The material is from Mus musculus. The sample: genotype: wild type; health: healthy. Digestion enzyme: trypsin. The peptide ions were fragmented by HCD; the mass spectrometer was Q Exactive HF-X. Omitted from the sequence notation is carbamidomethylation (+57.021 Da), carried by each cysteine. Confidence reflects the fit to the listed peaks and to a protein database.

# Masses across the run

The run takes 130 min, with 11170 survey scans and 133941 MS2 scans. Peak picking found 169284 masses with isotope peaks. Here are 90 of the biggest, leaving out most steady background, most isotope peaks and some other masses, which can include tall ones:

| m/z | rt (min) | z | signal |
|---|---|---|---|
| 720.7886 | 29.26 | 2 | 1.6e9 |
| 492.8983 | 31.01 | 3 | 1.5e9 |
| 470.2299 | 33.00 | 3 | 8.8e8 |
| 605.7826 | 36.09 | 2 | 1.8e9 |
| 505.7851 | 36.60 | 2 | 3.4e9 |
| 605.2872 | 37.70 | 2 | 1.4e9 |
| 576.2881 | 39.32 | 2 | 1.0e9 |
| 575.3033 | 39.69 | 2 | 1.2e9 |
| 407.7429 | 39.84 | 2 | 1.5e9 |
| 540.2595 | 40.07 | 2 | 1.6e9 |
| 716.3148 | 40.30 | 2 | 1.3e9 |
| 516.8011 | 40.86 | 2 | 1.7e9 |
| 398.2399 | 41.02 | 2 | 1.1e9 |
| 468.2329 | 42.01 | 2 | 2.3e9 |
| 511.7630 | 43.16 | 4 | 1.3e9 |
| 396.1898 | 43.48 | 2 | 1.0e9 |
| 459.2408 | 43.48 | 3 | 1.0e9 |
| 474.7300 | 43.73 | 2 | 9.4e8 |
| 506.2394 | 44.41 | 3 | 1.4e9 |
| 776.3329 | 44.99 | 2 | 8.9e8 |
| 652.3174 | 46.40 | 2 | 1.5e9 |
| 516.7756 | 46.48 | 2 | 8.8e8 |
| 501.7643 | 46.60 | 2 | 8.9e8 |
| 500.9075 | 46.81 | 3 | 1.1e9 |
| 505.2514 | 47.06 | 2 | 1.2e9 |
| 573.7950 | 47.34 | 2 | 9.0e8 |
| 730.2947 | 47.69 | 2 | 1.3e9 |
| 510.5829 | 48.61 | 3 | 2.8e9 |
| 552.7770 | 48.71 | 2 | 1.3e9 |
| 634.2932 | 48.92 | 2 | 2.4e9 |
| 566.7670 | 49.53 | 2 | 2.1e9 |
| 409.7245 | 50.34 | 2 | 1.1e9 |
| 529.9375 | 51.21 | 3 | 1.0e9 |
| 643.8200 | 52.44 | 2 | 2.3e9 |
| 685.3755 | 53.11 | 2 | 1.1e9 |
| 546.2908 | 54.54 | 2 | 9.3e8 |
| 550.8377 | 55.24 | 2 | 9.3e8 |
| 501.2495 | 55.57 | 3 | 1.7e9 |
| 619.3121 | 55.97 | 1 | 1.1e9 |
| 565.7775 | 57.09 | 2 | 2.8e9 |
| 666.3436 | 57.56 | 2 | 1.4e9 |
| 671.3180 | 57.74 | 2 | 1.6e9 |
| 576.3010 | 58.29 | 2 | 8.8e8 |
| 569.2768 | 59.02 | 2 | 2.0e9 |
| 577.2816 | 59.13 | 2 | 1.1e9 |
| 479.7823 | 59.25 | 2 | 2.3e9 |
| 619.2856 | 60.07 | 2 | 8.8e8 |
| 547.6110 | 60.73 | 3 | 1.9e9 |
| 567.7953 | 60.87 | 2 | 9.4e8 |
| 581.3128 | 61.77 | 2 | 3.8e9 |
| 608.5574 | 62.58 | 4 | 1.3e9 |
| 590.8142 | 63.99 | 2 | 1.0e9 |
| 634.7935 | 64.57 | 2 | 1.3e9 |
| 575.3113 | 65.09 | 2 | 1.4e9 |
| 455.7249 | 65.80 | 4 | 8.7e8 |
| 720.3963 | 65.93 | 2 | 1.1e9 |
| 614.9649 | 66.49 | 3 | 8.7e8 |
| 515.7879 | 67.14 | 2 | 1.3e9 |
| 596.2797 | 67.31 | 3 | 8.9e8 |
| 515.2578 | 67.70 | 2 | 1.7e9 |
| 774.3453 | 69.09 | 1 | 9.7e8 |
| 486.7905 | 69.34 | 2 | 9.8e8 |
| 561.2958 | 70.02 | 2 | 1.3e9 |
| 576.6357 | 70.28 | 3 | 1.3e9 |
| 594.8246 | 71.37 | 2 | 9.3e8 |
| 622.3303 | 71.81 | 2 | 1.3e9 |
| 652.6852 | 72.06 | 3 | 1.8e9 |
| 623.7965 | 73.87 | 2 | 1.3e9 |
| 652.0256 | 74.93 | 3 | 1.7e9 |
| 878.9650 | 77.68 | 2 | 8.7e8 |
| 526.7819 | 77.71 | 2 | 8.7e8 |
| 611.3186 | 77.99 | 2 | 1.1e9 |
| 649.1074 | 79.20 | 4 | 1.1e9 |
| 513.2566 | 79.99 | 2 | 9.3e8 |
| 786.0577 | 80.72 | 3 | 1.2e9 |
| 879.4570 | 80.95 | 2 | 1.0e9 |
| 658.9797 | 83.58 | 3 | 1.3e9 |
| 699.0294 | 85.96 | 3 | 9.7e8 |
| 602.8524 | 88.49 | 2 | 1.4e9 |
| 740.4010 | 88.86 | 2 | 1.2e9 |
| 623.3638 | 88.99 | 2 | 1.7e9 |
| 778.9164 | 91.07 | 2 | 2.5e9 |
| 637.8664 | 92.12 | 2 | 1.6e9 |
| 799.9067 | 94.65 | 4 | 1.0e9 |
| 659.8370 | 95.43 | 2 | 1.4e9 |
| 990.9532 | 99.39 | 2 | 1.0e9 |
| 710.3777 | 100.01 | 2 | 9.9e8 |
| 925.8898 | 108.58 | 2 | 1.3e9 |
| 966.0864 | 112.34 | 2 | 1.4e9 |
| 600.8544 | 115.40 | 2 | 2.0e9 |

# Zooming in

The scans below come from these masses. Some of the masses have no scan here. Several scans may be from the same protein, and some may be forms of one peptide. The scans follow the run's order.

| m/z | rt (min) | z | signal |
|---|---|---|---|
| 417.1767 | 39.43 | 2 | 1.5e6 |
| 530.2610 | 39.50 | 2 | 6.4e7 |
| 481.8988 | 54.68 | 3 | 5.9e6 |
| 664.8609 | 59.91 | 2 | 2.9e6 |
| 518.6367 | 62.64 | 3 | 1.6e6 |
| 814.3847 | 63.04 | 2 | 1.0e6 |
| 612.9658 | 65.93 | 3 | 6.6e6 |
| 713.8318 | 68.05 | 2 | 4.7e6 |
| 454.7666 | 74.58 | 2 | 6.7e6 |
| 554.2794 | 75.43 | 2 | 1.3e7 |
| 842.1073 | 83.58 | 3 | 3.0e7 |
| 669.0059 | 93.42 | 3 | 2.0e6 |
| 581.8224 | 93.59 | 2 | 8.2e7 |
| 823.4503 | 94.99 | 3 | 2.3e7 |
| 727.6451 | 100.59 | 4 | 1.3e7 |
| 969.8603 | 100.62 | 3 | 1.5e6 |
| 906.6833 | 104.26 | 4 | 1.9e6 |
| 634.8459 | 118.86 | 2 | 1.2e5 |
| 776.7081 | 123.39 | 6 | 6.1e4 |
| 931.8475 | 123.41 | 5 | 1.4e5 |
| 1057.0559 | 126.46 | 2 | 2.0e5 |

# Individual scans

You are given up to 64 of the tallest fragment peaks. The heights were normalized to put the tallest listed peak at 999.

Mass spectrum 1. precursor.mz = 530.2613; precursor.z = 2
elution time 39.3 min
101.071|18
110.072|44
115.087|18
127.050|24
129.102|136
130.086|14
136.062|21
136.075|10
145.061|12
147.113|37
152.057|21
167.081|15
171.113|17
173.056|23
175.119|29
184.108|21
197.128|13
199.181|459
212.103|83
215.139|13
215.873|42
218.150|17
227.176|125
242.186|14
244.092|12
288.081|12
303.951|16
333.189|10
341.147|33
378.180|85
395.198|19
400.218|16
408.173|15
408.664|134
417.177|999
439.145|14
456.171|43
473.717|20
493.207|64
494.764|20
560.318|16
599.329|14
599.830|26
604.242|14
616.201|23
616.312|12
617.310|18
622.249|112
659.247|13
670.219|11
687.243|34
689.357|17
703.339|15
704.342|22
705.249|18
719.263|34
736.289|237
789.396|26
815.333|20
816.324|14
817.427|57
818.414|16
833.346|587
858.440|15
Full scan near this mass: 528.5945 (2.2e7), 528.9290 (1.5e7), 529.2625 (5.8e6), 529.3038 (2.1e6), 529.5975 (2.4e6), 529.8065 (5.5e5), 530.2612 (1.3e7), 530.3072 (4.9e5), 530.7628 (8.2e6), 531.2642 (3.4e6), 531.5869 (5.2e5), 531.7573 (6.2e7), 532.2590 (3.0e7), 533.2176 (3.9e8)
Assignment: LLPNEDCAK
Conf.: high, 99%
From: Kallikrein-1 (Klk1, P15947) (or a close relative)
Peak assignments: y1 = 147.113; y2 = 218.150; y3 = 378.180; y4 = 493.207; y5 = 622.249; y6 = 736.289; y7 = 833.346; y7²⁺ = 417.177; y8²⁺ = 473.717; b2 = 227.176; y1-H2O = 129.102; y1-NH3 = 130.086; y5-H2O = 604.242; y6-NH3 = 719.263; y7-H2O = 815.333; y7-NH3 = 816.324; y7-H2O²⁺ = 408.173; y7-NH3²⁺ = 408.664; a2 = 199.181; internal PN-CO = 184.108; internal PN = 212.103; internal NE = 244.092; internal PNE = 341.147; internal PNED = 456.171; internal PNEDC = 616.201; internal PNEDCA = 687.243

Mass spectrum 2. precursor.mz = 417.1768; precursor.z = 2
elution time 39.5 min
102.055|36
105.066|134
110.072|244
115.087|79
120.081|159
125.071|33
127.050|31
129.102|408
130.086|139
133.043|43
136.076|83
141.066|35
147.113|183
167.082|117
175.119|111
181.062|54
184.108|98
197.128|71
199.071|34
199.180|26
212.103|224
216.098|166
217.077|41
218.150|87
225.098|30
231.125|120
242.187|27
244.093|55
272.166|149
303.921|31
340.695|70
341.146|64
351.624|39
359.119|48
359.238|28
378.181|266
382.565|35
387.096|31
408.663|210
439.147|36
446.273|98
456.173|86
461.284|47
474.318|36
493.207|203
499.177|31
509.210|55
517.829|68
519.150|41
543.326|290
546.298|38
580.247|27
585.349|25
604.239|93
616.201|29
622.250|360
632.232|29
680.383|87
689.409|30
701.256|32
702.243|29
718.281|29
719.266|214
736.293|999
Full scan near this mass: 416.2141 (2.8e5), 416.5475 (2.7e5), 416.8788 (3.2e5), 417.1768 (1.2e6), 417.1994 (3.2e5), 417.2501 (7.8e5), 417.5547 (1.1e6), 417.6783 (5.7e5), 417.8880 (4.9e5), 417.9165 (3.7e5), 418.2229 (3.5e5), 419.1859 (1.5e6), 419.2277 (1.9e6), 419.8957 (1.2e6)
Relative to scan 1, this peptide measures about 226.17 Da lighter. Recurring here: that scan's y1, y2, y3, y4, y5 and y6.
Assignment: PNEDCAK
Conf.: high, 99%
From: Kallikrein-1 (Klk1, P15947) (or a close relative)
Peak assignments: y1 = 147.113; y2 = 218.150; y3 = 378.181; y4 = 493.207; y5 = 622.250; y6 = 736.293; b2 = 212.103; b3 = 341.146; b4 = 456.173; b5 = 616.201; y1-H2O = 129.102; y1-NH3 = 130.086; y5-H2O = 604.239; y6-H2O = 718.281; y6-NH3 = 719.266; b4-NH3 = 439.147; a2 = 184.108; precursor-NH3²⁺ = 408.663; internal NE-CO = 216.098; internal NE = 244.093; internal NED = 359.119; internal NEDC = 519.150; immonium E = 102.055; immonium C(cam) = 133.043

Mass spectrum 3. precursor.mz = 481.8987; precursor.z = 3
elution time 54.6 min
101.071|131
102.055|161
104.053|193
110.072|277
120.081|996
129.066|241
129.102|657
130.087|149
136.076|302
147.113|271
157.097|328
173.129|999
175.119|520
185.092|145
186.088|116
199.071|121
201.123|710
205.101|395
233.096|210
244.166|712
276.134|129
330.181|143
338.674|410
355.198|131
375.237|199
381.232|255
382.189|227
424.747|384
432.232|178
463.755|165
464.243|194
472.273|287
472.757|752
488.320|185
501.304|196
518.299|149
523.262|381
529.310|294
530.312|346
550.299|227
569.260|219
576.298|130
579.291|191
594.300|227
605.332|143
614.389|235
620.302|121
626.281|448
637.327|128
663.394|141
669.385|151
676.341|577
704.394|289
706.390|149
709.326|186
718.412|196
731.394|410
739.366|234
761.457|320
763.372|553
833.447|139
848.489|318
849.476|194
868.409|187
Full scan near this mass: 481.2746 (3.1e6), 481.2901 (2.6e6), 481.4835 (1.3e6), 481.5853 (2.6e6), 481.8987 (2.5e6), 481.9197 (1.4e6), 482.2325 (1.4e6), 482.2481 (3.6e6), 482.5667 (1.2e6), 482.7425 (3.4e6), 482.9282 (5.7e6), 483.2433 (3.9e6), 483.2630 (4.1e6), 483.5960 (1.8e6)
Assignment: TNGGFVELGPCHR
Conf.: fairly high, 90%
From: N-acetylgalactosaminyltransferase 7 (Galnt7, Q80VA0)
Peak assignments: y1 = 175.119; y4 = 569.260; y5 = 626.281; y6 = 739.366; y7 = 868.409; b2-NH3 = 199.071; immonium E = 102.055; immonium H = 110.072; immonium F = 120.081
Further peaks fit a co-eluting peptide: LSFLKEPK, charge 2, m/z 481.29; its peaks: y1 = 147.113; b2 = 201.123; y2 = 244.166; y4 = 501.304; y5 = 614.389; b6 = 718.412; y6 = 761.457; y7 = 848.489

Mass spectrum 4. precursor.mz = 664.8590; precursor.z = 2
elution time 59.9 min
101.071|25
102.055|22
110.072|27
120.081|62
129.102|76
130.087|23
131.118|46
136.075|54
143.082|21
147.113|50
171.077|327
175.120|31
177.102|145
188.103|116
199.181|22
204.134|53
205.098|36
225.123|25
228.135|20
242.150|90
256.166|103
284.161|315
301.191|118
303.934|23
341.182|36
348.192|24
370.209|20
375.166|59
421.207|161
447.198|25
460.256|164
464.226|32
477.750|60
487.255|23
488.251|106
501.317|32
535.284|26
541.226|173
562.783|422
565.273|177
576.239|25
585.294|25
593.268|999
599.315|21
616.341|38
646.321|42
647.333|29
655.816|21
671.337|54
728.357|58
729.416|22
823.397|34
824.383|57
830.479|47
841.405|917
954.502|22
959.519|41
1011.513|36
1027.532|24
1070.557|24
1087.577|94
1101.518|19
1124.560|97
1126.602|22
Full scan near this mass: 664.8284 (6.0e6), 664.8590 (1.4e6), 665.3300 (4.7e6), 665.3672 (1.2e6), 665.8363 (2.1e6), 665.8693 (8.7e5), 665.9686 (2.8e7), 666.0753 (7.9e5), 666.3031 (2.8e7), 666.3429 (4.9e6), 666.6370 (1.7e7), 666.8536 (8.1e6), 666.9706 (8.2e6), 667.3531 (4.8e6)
Assignment: LQQETLDVQVR
Conf.: fairly high, 90%
From: Advillin (Avil, O88398)
Peak assignments: y1 = 175.120; y4 = 501.317; y5 = 616.341; y6 = 729.416; y7 = 830.479; y8 = 959.519; y9 = 1087.577; b2 = 242.150; b3 = 370.209; y5-NH3 = 599.315; y9-NH3 = 1070.557; y9-H2O²⁺ = 535.284; b2-NH3 = 225.123; immonium Q = 101.071; immonium E = 102.055

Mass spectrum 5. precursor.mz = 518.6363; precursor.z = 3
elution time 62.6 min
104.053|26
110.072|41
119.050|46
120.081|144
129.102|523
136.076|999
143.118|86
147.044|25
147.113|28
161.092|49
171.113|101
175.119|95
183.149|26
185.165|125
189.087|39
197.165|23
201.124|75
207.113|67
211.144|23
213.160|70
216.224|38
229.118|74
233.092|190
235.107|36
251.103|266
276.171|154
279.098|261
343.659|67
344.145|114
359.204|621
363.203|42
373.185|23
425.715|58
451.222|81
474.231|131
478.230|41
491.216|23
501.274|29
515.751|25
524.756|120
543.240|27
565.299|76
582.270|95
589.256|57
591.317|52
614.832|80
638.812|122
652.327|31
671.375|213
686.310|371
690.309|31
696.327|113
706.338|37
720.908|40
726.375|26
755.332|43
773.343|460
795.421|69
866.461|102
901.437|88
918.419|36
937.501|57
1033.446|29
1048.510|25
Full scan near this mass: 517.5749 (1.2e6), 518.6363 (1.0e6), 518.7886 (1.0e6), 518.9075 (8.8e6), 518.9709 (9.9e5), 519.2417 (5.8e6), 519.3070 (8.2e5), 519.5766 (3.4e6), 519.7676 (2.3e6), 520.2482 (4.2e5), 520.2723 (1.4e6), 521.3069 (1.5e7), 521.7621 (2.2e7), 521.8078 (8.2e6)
Assignment: IVLVQSVRPGGAAMR
Conf.: fairly high, 90%
From: Rho guanine nucleotide exchange factor 11 (Arhgef11, Q68FM7)
Peak assignments: y1 = 175.119; y10²⁺ = 501.274; y11²⁺ = 565.299; y12²⁺ = 614.832; y13²⁺ = 671.375; y14²⁺ = 720.908; b2 = 213.160; a2 = 185.165; immonium M = 104.053
Further peaks fit a co-eluting peptide: YDLDFKSPDDPSR, charge 3, m/z 518.90; its peaks: b2 = 279.098; y3 = 359.204; y4 = 474.231; y5 = 589.256; y6 = 686.310; y7 = 773.343; y8 = 901.437; y9 = 1048.510

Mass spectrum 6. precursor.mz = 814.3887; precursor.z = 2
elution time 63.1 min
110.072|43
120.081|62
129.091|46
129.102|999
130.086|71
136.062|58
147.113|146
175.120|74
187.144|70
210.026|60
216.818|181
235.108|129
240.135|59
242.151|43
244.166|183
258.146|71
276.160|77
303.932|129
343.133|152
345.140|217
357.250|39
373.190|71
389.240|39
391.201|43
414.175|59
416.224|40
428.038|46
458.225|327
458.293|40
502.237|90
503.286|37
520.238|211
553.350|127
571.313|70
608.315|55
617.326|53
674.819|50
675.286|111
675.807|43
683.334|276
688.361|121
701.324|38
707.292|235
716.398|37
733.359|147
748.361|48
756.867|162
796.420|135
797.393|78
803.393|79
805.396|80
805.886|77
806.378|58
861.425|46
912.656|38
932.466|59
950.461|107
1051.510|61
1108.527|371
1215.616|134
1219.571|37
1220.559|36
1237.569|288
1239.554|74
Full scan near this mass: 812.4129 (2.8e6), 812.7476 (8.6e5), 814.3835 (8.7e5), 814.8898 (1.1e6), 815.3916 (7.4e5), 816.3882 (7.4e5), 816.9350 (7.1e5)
Assignment: DFKEGTFDANNLEK
Conf.: fairly high, 90%
From: Large ribosomal subunit protein mL41 (Mrpl41, Q9CQN7)
Peak assignments: y1 = 147.113; y2 = 276.160; y3 = 389.240; y4 = 503.286; y5 = 617.326; y6 = 688.361; y7 = 803.393; y8 = 950.461; y9 = 1051.510; y10 = 1108.527; y11 = 1237.569; y12²⁺ = 683.334; y13²⁺ = 756.867; b3 = 391.201; b4 = 520.238; y1-H2O = 129.102; y1-NH3 = 130.086; y2-H2O = 258.146; y8-H2O = 932.466; y11-H2O = 1219.571; y11-NH3 = 1220.559; y12-NH3²⁺ = 674.819; y13-NH3²⁺ = 748.361; b3-H2O = 373.190; b4-H2O = 502.237; a2 = 235.108; immonium F = 120.081

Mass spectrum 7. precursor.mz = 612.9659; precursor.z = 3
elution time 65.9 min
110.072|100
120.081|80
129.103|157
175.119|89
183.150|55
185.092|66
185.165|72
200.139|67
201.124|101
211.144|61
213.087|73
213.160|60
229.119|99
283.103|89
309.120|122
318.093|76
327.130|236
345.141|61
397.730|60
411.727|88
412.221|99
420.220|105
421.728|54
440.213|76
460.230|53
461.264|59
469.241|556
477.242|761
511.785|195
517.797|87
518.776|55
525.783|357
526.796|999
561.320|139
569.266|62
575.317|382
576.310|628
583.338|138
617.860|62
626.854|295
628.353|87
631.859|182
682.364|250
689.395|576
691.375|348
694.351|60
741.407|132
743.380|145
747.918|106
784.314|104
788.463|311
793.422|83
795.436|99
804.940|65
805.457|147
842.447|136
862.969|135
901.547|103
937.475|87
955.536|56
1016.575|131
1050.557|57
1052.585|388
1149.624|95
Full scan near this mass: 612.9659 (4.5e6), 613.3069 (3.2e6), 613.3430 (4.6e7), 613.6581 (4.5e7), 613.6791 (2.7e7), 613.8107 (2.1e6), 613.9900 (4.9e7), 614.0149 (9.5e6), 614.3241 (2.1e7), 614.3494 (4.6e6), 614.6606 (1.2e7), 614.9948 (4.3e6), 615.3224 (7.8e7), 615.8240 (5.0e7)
Assignment: SEVLHQVFISTCDSSK
Conf.: low, 60%
Lower-ranked matches: TTTFLQTSSSTFGGGSTR isolated at M+1 (very low, 10%)
From: N-acetylgalactosaminyltransferase 7 (Galnt7, Q80VA0), if the peptide is right
Peak assignments for the first candidate: y7 = 784.314; b6 = 694.351; b7 = 793.422; y1-H2O = 129.103; b9-NH3²⁺ = 518.776; immonium H = 110.072; immonium F = 120.081
Further peaks fit a co-eluting peptide: ETNLESLPLVDTHSKR, charge 3, m/z 613.66; its peaks: y1 = 175.119; b3 = 345.141; y5 = 628.353; y6 = 743.380; y7 = 842.447; y8 = 955.536; y9 = 1052.585

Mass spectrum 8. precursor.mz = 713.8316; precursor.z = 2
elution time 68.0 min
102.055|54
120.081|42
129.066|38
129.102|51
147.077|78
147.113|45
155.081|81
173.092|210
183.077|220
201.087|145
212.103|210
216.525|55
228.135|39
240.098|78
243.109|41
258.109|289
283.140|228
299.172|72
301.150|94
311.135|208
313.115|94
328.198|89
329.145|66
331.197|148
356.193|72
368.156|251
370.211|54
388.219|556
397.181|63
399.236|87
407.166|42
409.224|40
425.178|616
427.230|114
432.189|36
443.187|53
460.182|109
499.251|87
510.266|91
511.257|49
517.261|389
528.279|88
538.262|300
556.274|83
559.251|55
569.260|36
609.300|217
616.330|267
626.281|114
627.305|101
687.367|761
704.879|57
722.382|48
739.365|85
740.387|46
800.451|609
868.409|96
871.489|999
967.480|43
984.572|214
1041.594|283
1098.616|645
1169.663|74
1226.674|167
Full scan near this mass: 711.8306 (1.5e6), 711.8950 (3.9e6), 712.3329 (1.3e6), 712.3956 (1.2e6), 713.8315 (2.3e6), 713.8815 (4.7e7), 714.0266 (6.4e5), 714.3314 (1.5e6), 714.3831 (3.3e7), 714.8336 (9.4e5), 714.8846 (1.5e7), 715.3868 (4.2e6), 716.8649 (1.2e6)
Assignment: TN(-nh3)GGFVELGPCHR
Conf.: low, 40%
From: N-acetylgalactosaminyltransferase 7 (Galnt7, Q80VA0), if the peptide is right
Peak assignments: y4 = 569.260; y5 = 626.281; y6 = 739.365; y7 = 868.409; y8 = 967.480; b4 = 313.115; b5 = 460.182; b6 = 559.251; a5 = 432.189; immonium E = 102.055; immonium F = 120.081

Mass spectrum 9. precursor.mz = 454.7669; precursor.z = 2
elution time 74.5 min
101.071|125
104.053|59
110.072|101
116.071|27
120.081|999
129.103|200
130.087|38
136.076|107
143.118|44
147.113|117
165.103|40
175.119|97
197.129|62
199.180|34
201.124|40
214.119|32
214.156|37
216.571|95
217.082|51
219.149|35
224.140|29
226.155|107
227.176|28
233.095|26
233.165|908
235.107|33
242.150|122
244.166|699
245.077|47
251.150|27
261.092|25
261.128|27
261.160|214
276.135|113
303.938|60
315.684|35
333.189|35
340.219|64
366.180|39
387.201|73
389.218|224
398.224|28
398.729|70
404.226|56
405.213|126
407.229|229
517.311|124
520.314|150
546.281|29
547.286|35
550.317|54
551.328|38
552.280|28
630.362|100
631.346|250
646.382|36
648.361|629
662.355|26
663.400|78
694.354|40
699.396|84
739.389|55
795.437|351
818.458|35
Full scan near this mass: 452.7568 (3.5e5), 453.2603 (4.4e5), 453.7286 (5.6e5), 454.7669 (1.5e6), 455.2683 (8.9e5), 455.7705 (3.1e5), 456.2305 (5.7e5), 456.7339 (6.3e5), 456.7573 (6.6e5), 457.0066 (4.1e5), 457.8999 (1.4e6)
Assignment: LFQLYPK
Conf.: high, 99%
From: Large ribosomal subunit protein mL41 (Mrpl41, Q9CQN7)
Peak assignments: y1 = 147.113; y2 = 244.166; y3 = 407.229; y4 = 520.314; y6 = 795.437; y6²⁺ = 398.224; b2 = 261.160; b3 = 389.218; y1-H2O = 129.103; y1-NH3 = 130.087; y2-H2O = 226.155; y5-NH3 = 631.346; a2 = 233.165; internal QL-CO = 214.156; internal QL = 242.150; internal FQ = 276.135; internal QLY = 405.213; internal FQLY = 552.280; immonium Q = 101.071; immonium F = 120.081; immonium Y = 136.076

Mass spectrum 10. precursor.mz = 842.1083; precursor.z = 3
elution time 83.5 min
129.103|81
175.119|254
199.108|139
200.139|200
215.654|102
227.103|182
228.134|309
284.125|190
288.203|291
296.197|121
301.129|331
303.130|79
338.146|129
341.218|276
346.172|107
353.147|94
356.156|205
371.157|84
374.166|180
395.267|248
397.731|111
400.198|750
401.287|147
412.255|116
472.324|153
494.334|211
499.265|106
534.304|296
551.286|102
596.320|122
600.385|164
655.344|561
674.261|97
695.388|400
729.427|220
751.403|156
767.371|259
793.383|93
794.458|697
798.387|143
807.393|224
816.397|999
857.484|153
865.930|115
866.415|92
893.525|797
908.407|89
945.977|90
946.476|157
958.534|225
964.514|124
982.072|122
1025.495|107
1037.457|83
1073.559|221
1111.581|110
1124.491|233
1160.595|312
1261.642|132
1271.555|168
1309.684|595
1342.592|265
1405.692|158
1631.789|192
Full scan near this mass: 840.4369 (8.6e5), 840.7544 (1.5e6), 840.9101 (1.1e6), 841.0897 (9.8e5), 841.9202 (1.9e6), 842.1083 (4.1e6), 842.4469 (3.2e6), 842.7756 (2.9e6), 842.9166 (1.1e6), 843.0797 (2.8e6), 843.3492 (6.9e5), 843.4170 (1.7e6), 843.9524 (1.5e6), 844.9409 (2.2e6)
Assignment: YHVPVVVVPEGSTSDTQEQAILR
Conf.: high, 99%
From: Dolichyl-diphosphooligosaccharide--protein glycosyltransferase subunit 2 (Rpn2, Q9DBG6)
Peak assignments: y1 = 175.119; y2 = 288.203; y3 = 401.287; y4 = 472.324; y5 = 600.385; y6 = 729.427; y7 = 857.484; y8 = 958.534; y9 = 1073.559; y10 = 1160.595; y11 = 1261.642; y13 = 1405.692; y15 = 1631.789; y15²⁺ = 816.397; y16²⁺ = 865.930; b2 = 301.129; b3 = 400.198; b5 = 596.320; b6 = 695.388; b7 = 794.458; b7²⁺ = 397.731; b8 = 893.525; y15-H2O²⁺ = 807.393; internal PE-CO = 199.108; internal PE = 227.103; internal PEG = 284.125; internal VPV = 296.197; internal PEGS = 371.157; internal VPVV = 395.267; internal PVVVV = 494.334
Further peaks fit a co-eluting peptide: NLIAFSEDGSDPYVR, charge 2, m/z 841.90; its peaks: b2 = 228.134; b3 = 341.218; b4 = 412.255; y4 = 534.304; y7 = 793.383; y8 = 908.407; y9 = 1037.457; y10 = 1124.491; y11 = 1271.555; y12 = 1342.592

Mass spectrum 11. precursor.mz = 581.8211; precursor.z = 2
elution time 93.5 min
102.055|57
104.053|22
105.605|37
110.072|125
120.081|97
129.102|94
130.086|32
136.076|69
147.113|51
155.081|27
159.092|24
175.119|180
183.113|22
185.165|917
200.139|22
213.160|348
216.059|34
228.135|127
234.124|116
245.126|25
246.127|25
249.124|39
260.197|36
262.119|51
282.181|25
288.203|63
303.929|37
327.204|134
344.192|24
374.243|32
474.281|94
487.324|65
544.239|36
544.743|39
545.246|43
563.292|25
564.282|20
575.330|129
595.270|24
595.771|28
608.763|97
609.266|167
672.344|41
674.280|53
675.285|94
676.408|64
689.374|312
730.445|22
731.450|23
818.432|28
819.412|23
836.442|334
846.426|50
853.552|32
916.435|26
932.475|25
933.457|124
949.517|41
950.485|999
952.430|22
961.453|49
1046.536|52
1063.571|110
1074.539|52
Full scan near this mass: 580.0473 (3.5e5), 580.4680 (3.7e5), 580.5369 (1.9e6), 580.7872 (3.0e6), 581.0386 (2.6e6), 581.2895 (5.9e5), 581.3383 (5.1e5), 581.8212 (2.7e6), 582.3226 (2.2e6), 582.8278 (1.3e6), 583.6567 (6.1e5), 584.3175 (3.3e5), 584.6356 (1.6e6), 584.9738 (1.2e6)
Assignment: VLNFNTWIR
Conf.: high, 99%
From: Kallikrein-1 (Klk1, P15947)
Peak assignments: y1 = 175.119; y2 = 288.203; y3 = 474.281; y4 = 575.330; y6 = 836.442; y7 = 950.485; y8 = 1063.571; b2 = 213.160; b3 = 327.204; y6-H2O = 818.432; y6-NH3 = 819.412; y7-H2O = 932.475; y7-NH3 = 933.457; y8-NH3 = 1046.536; a2 = 185.165; internal LN-CO = 200.139; internal LN = 228.135; internal NF-CO = 234.124; internal NF = 262.119; immonium F = 120.081; immonium W = 159.092

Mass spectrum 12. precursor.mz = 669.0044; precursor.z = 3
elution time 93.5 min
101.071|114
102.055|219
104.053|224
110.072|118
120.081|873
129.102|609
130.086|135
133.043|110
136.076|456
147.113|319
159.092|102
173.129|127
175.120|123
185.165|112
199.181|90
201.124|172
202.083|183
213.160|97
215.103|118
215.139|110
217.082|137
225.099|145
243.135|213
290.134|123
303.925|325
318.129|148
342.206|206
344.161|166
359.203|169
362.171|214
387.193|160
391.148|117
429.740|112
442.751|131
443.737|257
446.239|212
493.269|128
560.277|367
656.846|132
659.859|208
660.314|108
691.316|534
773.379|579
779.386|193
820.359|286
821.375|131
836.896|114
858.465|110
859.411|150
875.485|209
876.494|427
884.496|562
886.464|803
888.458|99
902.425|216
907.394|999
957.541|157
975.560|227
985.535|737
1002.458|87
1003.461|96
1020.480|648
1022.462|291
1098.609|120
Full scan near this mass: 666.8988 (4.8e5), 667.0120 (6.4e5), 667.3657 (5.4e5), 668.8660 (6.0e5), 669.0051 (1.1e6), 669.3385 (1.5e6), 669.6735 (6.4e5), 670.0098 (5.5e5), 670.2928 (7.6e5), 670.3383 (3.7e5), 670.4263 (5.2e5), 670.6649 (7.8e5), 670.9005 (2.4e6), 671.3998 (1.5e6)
Assignment: SRTGLEELVLSEMNSPSR
Conf.: high, 99%
From: GRIP1-associated protein 1 (Gripap1, Q8VD04)
Peak assignments: y1 = 175.120; y3 = 359.203; y4 = 446.239; y5 = 560.277; y6 = 691.316; y7 = 820.359; y8 = 907.394; y9 = 1020.480; b7 = 773.379; b7²⁺ = 387.193; b8 = 886.464; b8²⁺ = 443.737; b9 = 985.535; b9²⁺ = 493.269; b10 = 1098.609; y9-H2O = 1002.458; y9-NH3 = 1003.461; a8 = 858.465; a9 = 957.541; internal LS-CO = 173.129; internal LV-CO = 185.165; internal LS = 201.124; internal NS = 202.083; internal LV = 213.160; internal LE-CO = 215.139; internal SE = 217.082; internal LE = 243.135; immonium E = 102.055; immonium M = 104.053

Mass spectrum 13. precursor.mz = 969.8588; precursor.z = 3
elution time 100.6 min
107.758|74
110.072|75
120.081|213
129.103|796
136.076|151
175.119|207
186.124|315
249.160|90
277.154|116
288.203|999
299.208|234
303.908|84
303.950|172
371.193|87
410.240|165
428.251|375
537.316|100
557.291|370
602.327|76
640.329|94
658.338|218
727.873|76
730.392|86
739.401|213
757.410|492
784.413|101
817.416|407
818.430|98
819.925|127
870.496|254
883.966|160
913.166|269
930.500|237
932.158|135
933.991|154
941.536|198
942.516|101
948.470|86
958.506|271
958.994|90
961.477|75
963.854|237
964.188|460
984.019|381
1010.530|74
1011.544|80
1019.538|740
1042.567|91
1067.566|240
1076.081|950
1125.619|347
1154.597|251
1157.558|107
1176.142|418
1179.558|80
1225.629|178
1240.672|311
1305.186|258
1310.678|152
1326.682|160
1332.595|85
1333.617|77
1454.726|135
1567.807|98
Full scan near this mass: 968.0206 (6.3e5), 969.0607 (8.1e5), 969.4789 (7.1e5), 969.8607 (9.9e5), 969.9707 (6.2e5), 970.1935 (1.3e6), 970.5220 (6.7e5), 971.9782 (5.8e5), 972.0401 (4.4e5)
Assignment: LGKEETVLATVQALQTASHLSQQADLR
Conf.: high, 99%
From: Dolichyl-diphosphooligosaccharide--protein glycosyltransferase subunit 2 (Rpn2, Q9DBG6)
Peak assignments: y1 = 175.119; y2 = 288.203; y5 = 602.327; y6 = 730.392; y7 = 817.416; y8 = 930.500; y9 = 1067.566; y10 = 1154.597; y11 = 1225.629; y12 = 1326.682; y13 = 1454.726; y13²⁺ = 727.873; y14 = 1567.807; y14²⁺ = 784.413; y15²⁺ = 819.925; y16²⁺ = 883.966; y18²⁺ = 984.019; y19²⁺ = 1019.538; y20²⁺ = 1076.081; y21²⁺ = 1125.619; y22²⁺ = 1176.142; y23²⁺ = 1240.672; y24²⁺ = 1305.186; y26³⁺ = 932.158; b3 = 299.208; b4 = 428.251; b5 = 557.291; b6 = 658.338; b7 = 757.410; b8 = 870.496; b9 = 941.536; b10 = 1042.567; b25²⁺ = 1310.678; y19-H2O²⁺ = 1010.530; b4-H2O = 410.240; b6-H2O = 640.329; b7-H2O = 739.401; precursor-H2O³⁺ = 963.854; precursor-NH3³⁺ = 964.188; internal GK = 186.124; immonium H = 110.072

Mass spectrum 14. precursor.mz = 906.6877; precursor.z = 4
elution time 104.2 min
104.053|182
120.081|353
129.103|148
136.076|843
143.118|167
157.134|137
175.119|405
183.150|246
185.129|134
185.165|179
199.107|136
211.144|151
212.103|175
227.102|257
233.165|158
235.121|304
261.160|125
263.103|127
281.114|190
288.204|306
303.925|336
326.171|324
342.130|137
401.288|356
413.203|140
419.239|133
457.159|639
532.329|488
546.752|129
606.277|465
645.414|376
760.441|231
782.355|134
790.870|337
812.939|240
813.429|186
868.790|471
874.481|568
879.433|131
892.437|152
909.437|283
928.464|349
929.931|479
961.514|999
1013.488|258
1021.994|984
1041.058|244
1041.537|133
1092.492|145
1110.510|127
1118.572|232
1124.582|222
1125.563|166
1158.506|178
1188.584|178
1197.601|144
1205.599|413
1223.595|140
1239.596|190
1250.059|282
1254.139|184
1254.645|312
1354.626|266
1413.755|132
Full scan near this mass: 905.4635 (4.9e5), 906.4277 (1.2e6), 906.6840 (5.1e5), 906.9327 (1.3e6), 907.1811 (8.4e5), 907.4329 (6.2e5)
Assignment: AIPHPDFNMSLLNEHTPQPEDDYSNDLMLLR isolated at M+1
Conf.: fairly high, 90%
From: Kallikrein-1 (Klk1, P15947) (or a close relative)
Peak assignments: y1 = 175.119; y2 = 288.204; y3 = 401.288; y4 = 532.329; y5 = 645.414; y6 = 760.441; y7 = 874.481; y8 = 961.514; y9 = 1124.582; y10 = 1239.596; y11 = 1354.626; y13²⁺ = 790.870; b2 = 185.129; b4 = 419.239; b8 = 892.437; b10 = 1110.510; b11 = 1223.595; b16²⁺ = 909.437; b18²⁺ = 1021.994; b22²⁺ = 1250.059; y13-NH3²⁺ = 782.355; b10-H2O = 1092.492; b10-H2O²⁺ = 546.752; b18-NH3²⁺ = 1013.488; a2 = 157.134; internal IP-CO = 183.150; internal TP = 199.107; internal IP = 211.144; internal PE = 227.102; internal PH = 235.121; internal DF = 263.103; internal PED = 342.130; internal PEDD = 457.159; immonium M = 104.053; immonium F = 120.081; immonium Y = 136.076

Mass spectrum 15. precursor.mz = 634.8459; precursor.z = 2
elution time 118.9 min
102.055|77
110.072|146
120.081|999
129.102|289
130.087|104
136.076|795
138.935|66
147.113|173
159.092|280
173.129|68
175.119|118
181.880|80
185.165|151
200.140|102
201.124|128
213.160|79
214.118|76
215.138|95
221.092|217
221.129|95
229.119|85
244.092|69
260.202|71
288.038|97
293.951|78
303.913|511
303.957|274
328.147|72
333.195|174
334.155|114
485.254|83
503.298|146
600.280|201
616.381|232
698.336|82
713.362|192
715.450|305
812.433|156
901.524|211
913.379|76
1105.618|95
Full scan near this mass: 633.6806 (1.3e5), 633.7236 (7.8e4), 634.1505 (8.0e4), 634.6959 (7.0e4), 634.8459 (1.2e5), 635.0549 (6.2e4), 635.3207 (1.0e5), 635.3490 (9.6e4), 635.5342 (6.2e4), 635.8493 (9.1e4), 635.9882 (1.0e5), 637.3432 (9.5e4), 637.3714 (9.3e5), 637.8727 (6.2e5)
Assignment: YGFWVIGLWK
Conf.: high, 99%
From: Tripartite motif-containing 12C (Trim12c, D3Z3L3)
Peak assignments: y1 = 147.113; y2 = 333.195; y4 = 503.298; y5 = 616.381; y6 = 715.450; y7 = 901.524; y9 = 1105.618; b2 = 221.092; y1-H2O = 129.102; y1-NH3 = 130.087; internal VI-CO = 185.165; internal VI = 213.160; internal FW = 334.155; immonium F = 120.081; immonium Y = 136.076; immonium W = 159.092

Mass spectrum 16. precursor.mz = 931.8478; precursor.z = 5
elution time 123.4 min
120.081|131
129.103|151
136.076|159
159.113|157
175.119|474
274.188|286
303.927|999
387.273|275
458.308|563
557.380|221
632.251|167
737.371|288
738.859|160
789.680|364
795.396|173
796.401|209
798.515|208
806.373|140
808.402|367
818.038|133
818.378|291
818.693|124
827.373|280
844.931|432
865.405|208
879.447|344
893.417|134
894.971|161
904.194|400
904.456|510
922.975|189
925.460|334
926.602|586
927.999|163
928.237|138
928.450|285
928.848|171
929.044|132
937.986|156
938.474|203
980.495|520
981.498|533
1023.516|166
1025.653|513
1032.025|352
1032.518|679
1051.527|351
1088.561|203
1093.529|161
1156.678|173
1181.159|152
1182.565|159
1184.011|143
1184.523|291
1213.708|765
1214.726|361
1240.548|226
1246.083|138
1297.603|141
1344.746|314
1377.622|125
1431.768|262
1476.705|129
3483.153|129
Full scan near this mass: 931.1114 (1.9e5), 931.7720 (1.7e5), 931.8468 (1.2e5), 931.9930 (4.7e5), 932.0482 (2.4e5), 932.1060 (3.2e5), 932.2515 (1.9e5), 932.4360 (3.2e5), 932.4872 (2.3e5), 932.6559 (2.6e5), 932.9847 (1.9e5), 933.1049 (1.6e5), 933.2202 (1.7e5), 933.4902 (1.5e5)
Assignment: SVNDLRQEECKYWHYDENLLTSSVVIVFHNEGWSTLMR
Conf.: fairly high, 90%
From: N-acetylgalactosaminyltransferase 7 (Galnt7, Q80VA0)
Peak assignments: y1 = 175.119; y9 = 1093.529; y11 = 1377.622; y12 = 1476.705; y12²⁺ = 738.859; y13²⁺ = 795.396; y14²⁺ = 844.931; y16²⁺ = 937.986; y17²⁺ = 981.498; y18²⁺ = 1032.025; y19²⁺ = 1088.561; b18²⁺ = 1184.011; b18³⁺ = 789.680; b19²⁺ = 1240.548; b19³⁺ = 827.373; y18-NH3²⁺ = 1023.516; b7-NH3 = 796.401; a2 = 159.113; precursor-H2O⁵⁺ = 928.237; precursor-NH3⁵⁺ = 928.450; immonium F = 120.081; immonium Y = 136.076; y18²⁺ 13C = 1032.518; b18²⁺ 13C = 1184.523

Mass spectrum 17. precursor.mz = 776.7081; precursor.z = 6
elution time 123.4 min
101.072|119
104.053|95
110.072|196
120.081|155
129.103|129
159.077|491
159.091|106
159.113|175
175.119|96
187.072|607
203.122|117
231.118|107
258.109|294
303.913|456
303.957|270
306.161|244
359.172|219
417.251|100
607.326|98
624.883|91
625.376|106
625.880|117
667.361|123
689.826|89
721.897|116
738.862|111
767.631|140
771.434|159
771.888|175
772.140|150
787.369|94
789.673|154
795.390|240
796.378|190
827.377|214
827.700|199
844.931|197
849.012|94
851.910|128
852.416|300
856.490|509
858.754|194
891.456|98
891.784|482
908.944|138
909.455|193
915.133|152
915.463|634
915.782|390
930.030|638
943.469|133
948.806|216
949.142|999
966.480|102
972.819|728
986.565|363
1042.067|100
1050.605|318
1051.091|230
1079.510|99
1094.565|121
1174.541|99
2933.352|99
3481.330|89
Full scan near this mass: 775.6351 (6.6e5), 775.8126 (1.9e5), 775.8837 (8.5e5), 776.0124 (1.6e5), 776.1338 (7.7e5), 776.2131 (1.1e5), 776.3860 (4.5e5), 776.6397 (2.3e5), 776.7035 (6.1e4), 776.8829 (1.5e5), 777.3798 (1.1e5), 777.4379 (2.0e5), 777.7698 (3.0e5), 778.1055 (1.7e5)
Same neutral mass as scan 16, in a different charge state and at about the same time. Recurring here: that scan's b18³⁺, b19³⁺, y1, y12²⁺, y13²⁺ and y14²⁺.
Assignment: SVNDLRQEECKYWHYDENLLTSSVVIVFHNEGWSTLMR
Conf.: low, 60%
From: N-acetylgalactosaminyltransferase 7 (Galnt7, Q80VA0), if the peptide is right
Peak assignments: y1 = 175.119; y2 = 306.161; y5 = 607.326; y12²⁺ = 738.862; y13²⁺ = 795.390; y14²⁺ = 844.931; b18³⁺ = 789.673; b19³⁺ = 827.377; b6-H2O = 667.361; a2 = 159.113; immonium Q = 101.072; immonium M = 104.053; immonium H = 110.072; immonium F = 120.081; immonium W = 159.091

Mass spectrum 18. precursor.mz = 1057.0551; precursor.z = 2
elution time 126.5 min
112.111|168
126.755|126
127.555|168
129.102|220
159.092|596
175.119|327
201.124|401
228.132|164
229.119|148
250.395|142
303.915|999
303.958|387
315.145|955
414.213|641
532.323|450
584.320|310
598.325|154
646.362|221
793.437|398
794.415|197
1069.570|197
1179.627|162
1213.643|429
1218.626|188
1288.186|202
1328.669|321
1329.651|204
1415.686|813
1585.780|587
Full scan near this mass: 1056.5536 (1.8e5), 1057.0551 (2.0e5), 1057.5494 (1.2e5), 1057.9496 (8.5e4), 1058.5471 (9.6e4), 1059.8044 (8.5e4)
Assignment: GAWVLGLSDGSYLFNPIFR isolated at M+1
Conf.: high, 99%
From: Tripartite motif-containing 12C (Trim12c, D3Z3L3)
Peak assignments: y1 = 175.119; y4 = 532.323; y5 = 646.362; y6 = 793.437; y8 = 1069.570; y10 = 1213.643; y11 = 1328.669; y12 = 1415.686; y14 = 1585.780; b3 = 315.145; b4 = 414.213; b6 = 584.320; y10-H2O²⁺ = 598.325; internal LS = 201.124; immonium W = 159.092

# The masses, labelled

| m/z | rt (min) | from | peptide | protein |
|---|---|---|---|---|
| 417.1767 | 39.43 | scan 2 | PNEDCAK | Klk1 (or a close relative) |
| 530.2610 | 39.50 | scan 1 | LLPNEDCAK | Klk1 (or a close relative) |
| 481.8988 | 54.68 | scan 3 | TNGGFVELGPCHR | Galnt7 |
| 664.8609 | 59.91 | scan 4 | LQQETLDVQVR | Avil |
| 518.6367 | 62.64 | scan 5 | IVLVQSVRPGGAAMR | Arhgef11 |
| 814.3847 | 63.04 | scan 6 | DFKEGTFDANNLEK | Mrpl41 |
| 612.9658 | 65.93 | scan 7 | SEVLHQVFISTCDSSK (uncertain) | Galnt7, if the peptide is right |
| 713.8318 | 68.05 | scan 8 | TN(-nh3)GGFVELGPCHR (only a guess) | Galnt7, if the peptide is right |
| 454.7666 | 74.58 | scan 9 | LFQLYPK | Mrpl41 |
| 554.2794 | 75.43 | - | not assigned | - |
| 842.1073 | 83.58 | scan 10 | YHVPVVVVPEGSTSDTQEQAILR | Rpn2 |
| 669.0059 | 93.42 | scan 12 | SRTGLEELVLSEMNSPSR | Gripap1 |
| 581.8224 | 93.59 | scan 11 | VLNFNTWIR | Klk1 |
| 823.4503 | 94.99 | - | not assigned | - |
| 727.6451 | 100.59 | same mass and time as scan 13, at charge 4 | LGKEETVLATVQALQTASHLSQQADLR | Rpn2 |
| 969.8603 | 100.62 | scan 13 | LGKEETVLATVQALQTASHLSQQADLR | Rpn2 |
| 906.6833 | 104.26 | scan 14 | AIPHPDFNMSLLNEHTPQPEDDYSNDLMLLR isolated at M+1 | Klk1 (or a close relative) |
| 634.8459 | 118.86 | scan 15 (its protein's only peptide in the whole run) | YGFWVIGLWK | Trim12c (rests on one peptide) |
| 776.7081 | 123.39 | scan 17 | SVNDLRQEECKYWHYDENLLTSSVVIVFHNEGWSTLMR (uncertain) | Galnt7, if the peptide is right |
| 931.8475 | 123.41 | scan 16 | SVNDLRQEECKYWHYDENLLTSSVVIVFHNEGWSTLMR | Galnt7 |
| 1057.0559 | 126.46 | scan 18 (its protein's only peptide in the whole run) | GAWVLGLSDGSYLFNPIFR isolated at M+1 | Trim12c (rests on one peptide) |

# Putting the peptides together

- Scans 1, 2, 11 and 14: 4 peptides of Kallikrein-1 (Klk1, P15947). These scans cover residues 95-125, 178-186 and 246-254 of its 261 residues. 3 of the peptides could also come from a close relative.
- Scans 3 and 16: 2 peptides of N-acetylgalactosaminyltransferase 7 (Galnt7, Q80VA0). These scans cover residues 188-225 and 552-564 of its 657 residues. Scans 7, 8 and 17 may belong here too.
- Scans 6 and 9: 2 peptides of Large ribosomal subunit protein mL41 (Mrpl41, Q9CQN7). These scans cover residues 101-114 and 125-131 of its 135 residues.
- Scans 10 and 13: 2 peptides of Dolichyl-diphosphooligosaccharide--protein glycosyltransferase subunit 2 (Rpn2, Q9DBG6). These scans cover residues 152-178 and 267-289 of its 631 residues.
- Scans 15 and 18: 2 peptides of Tripartite motif-containing 12C (Trim12c, D3Z3L3). These scans cover residues 362-380 and 403-412 of its 497 residues.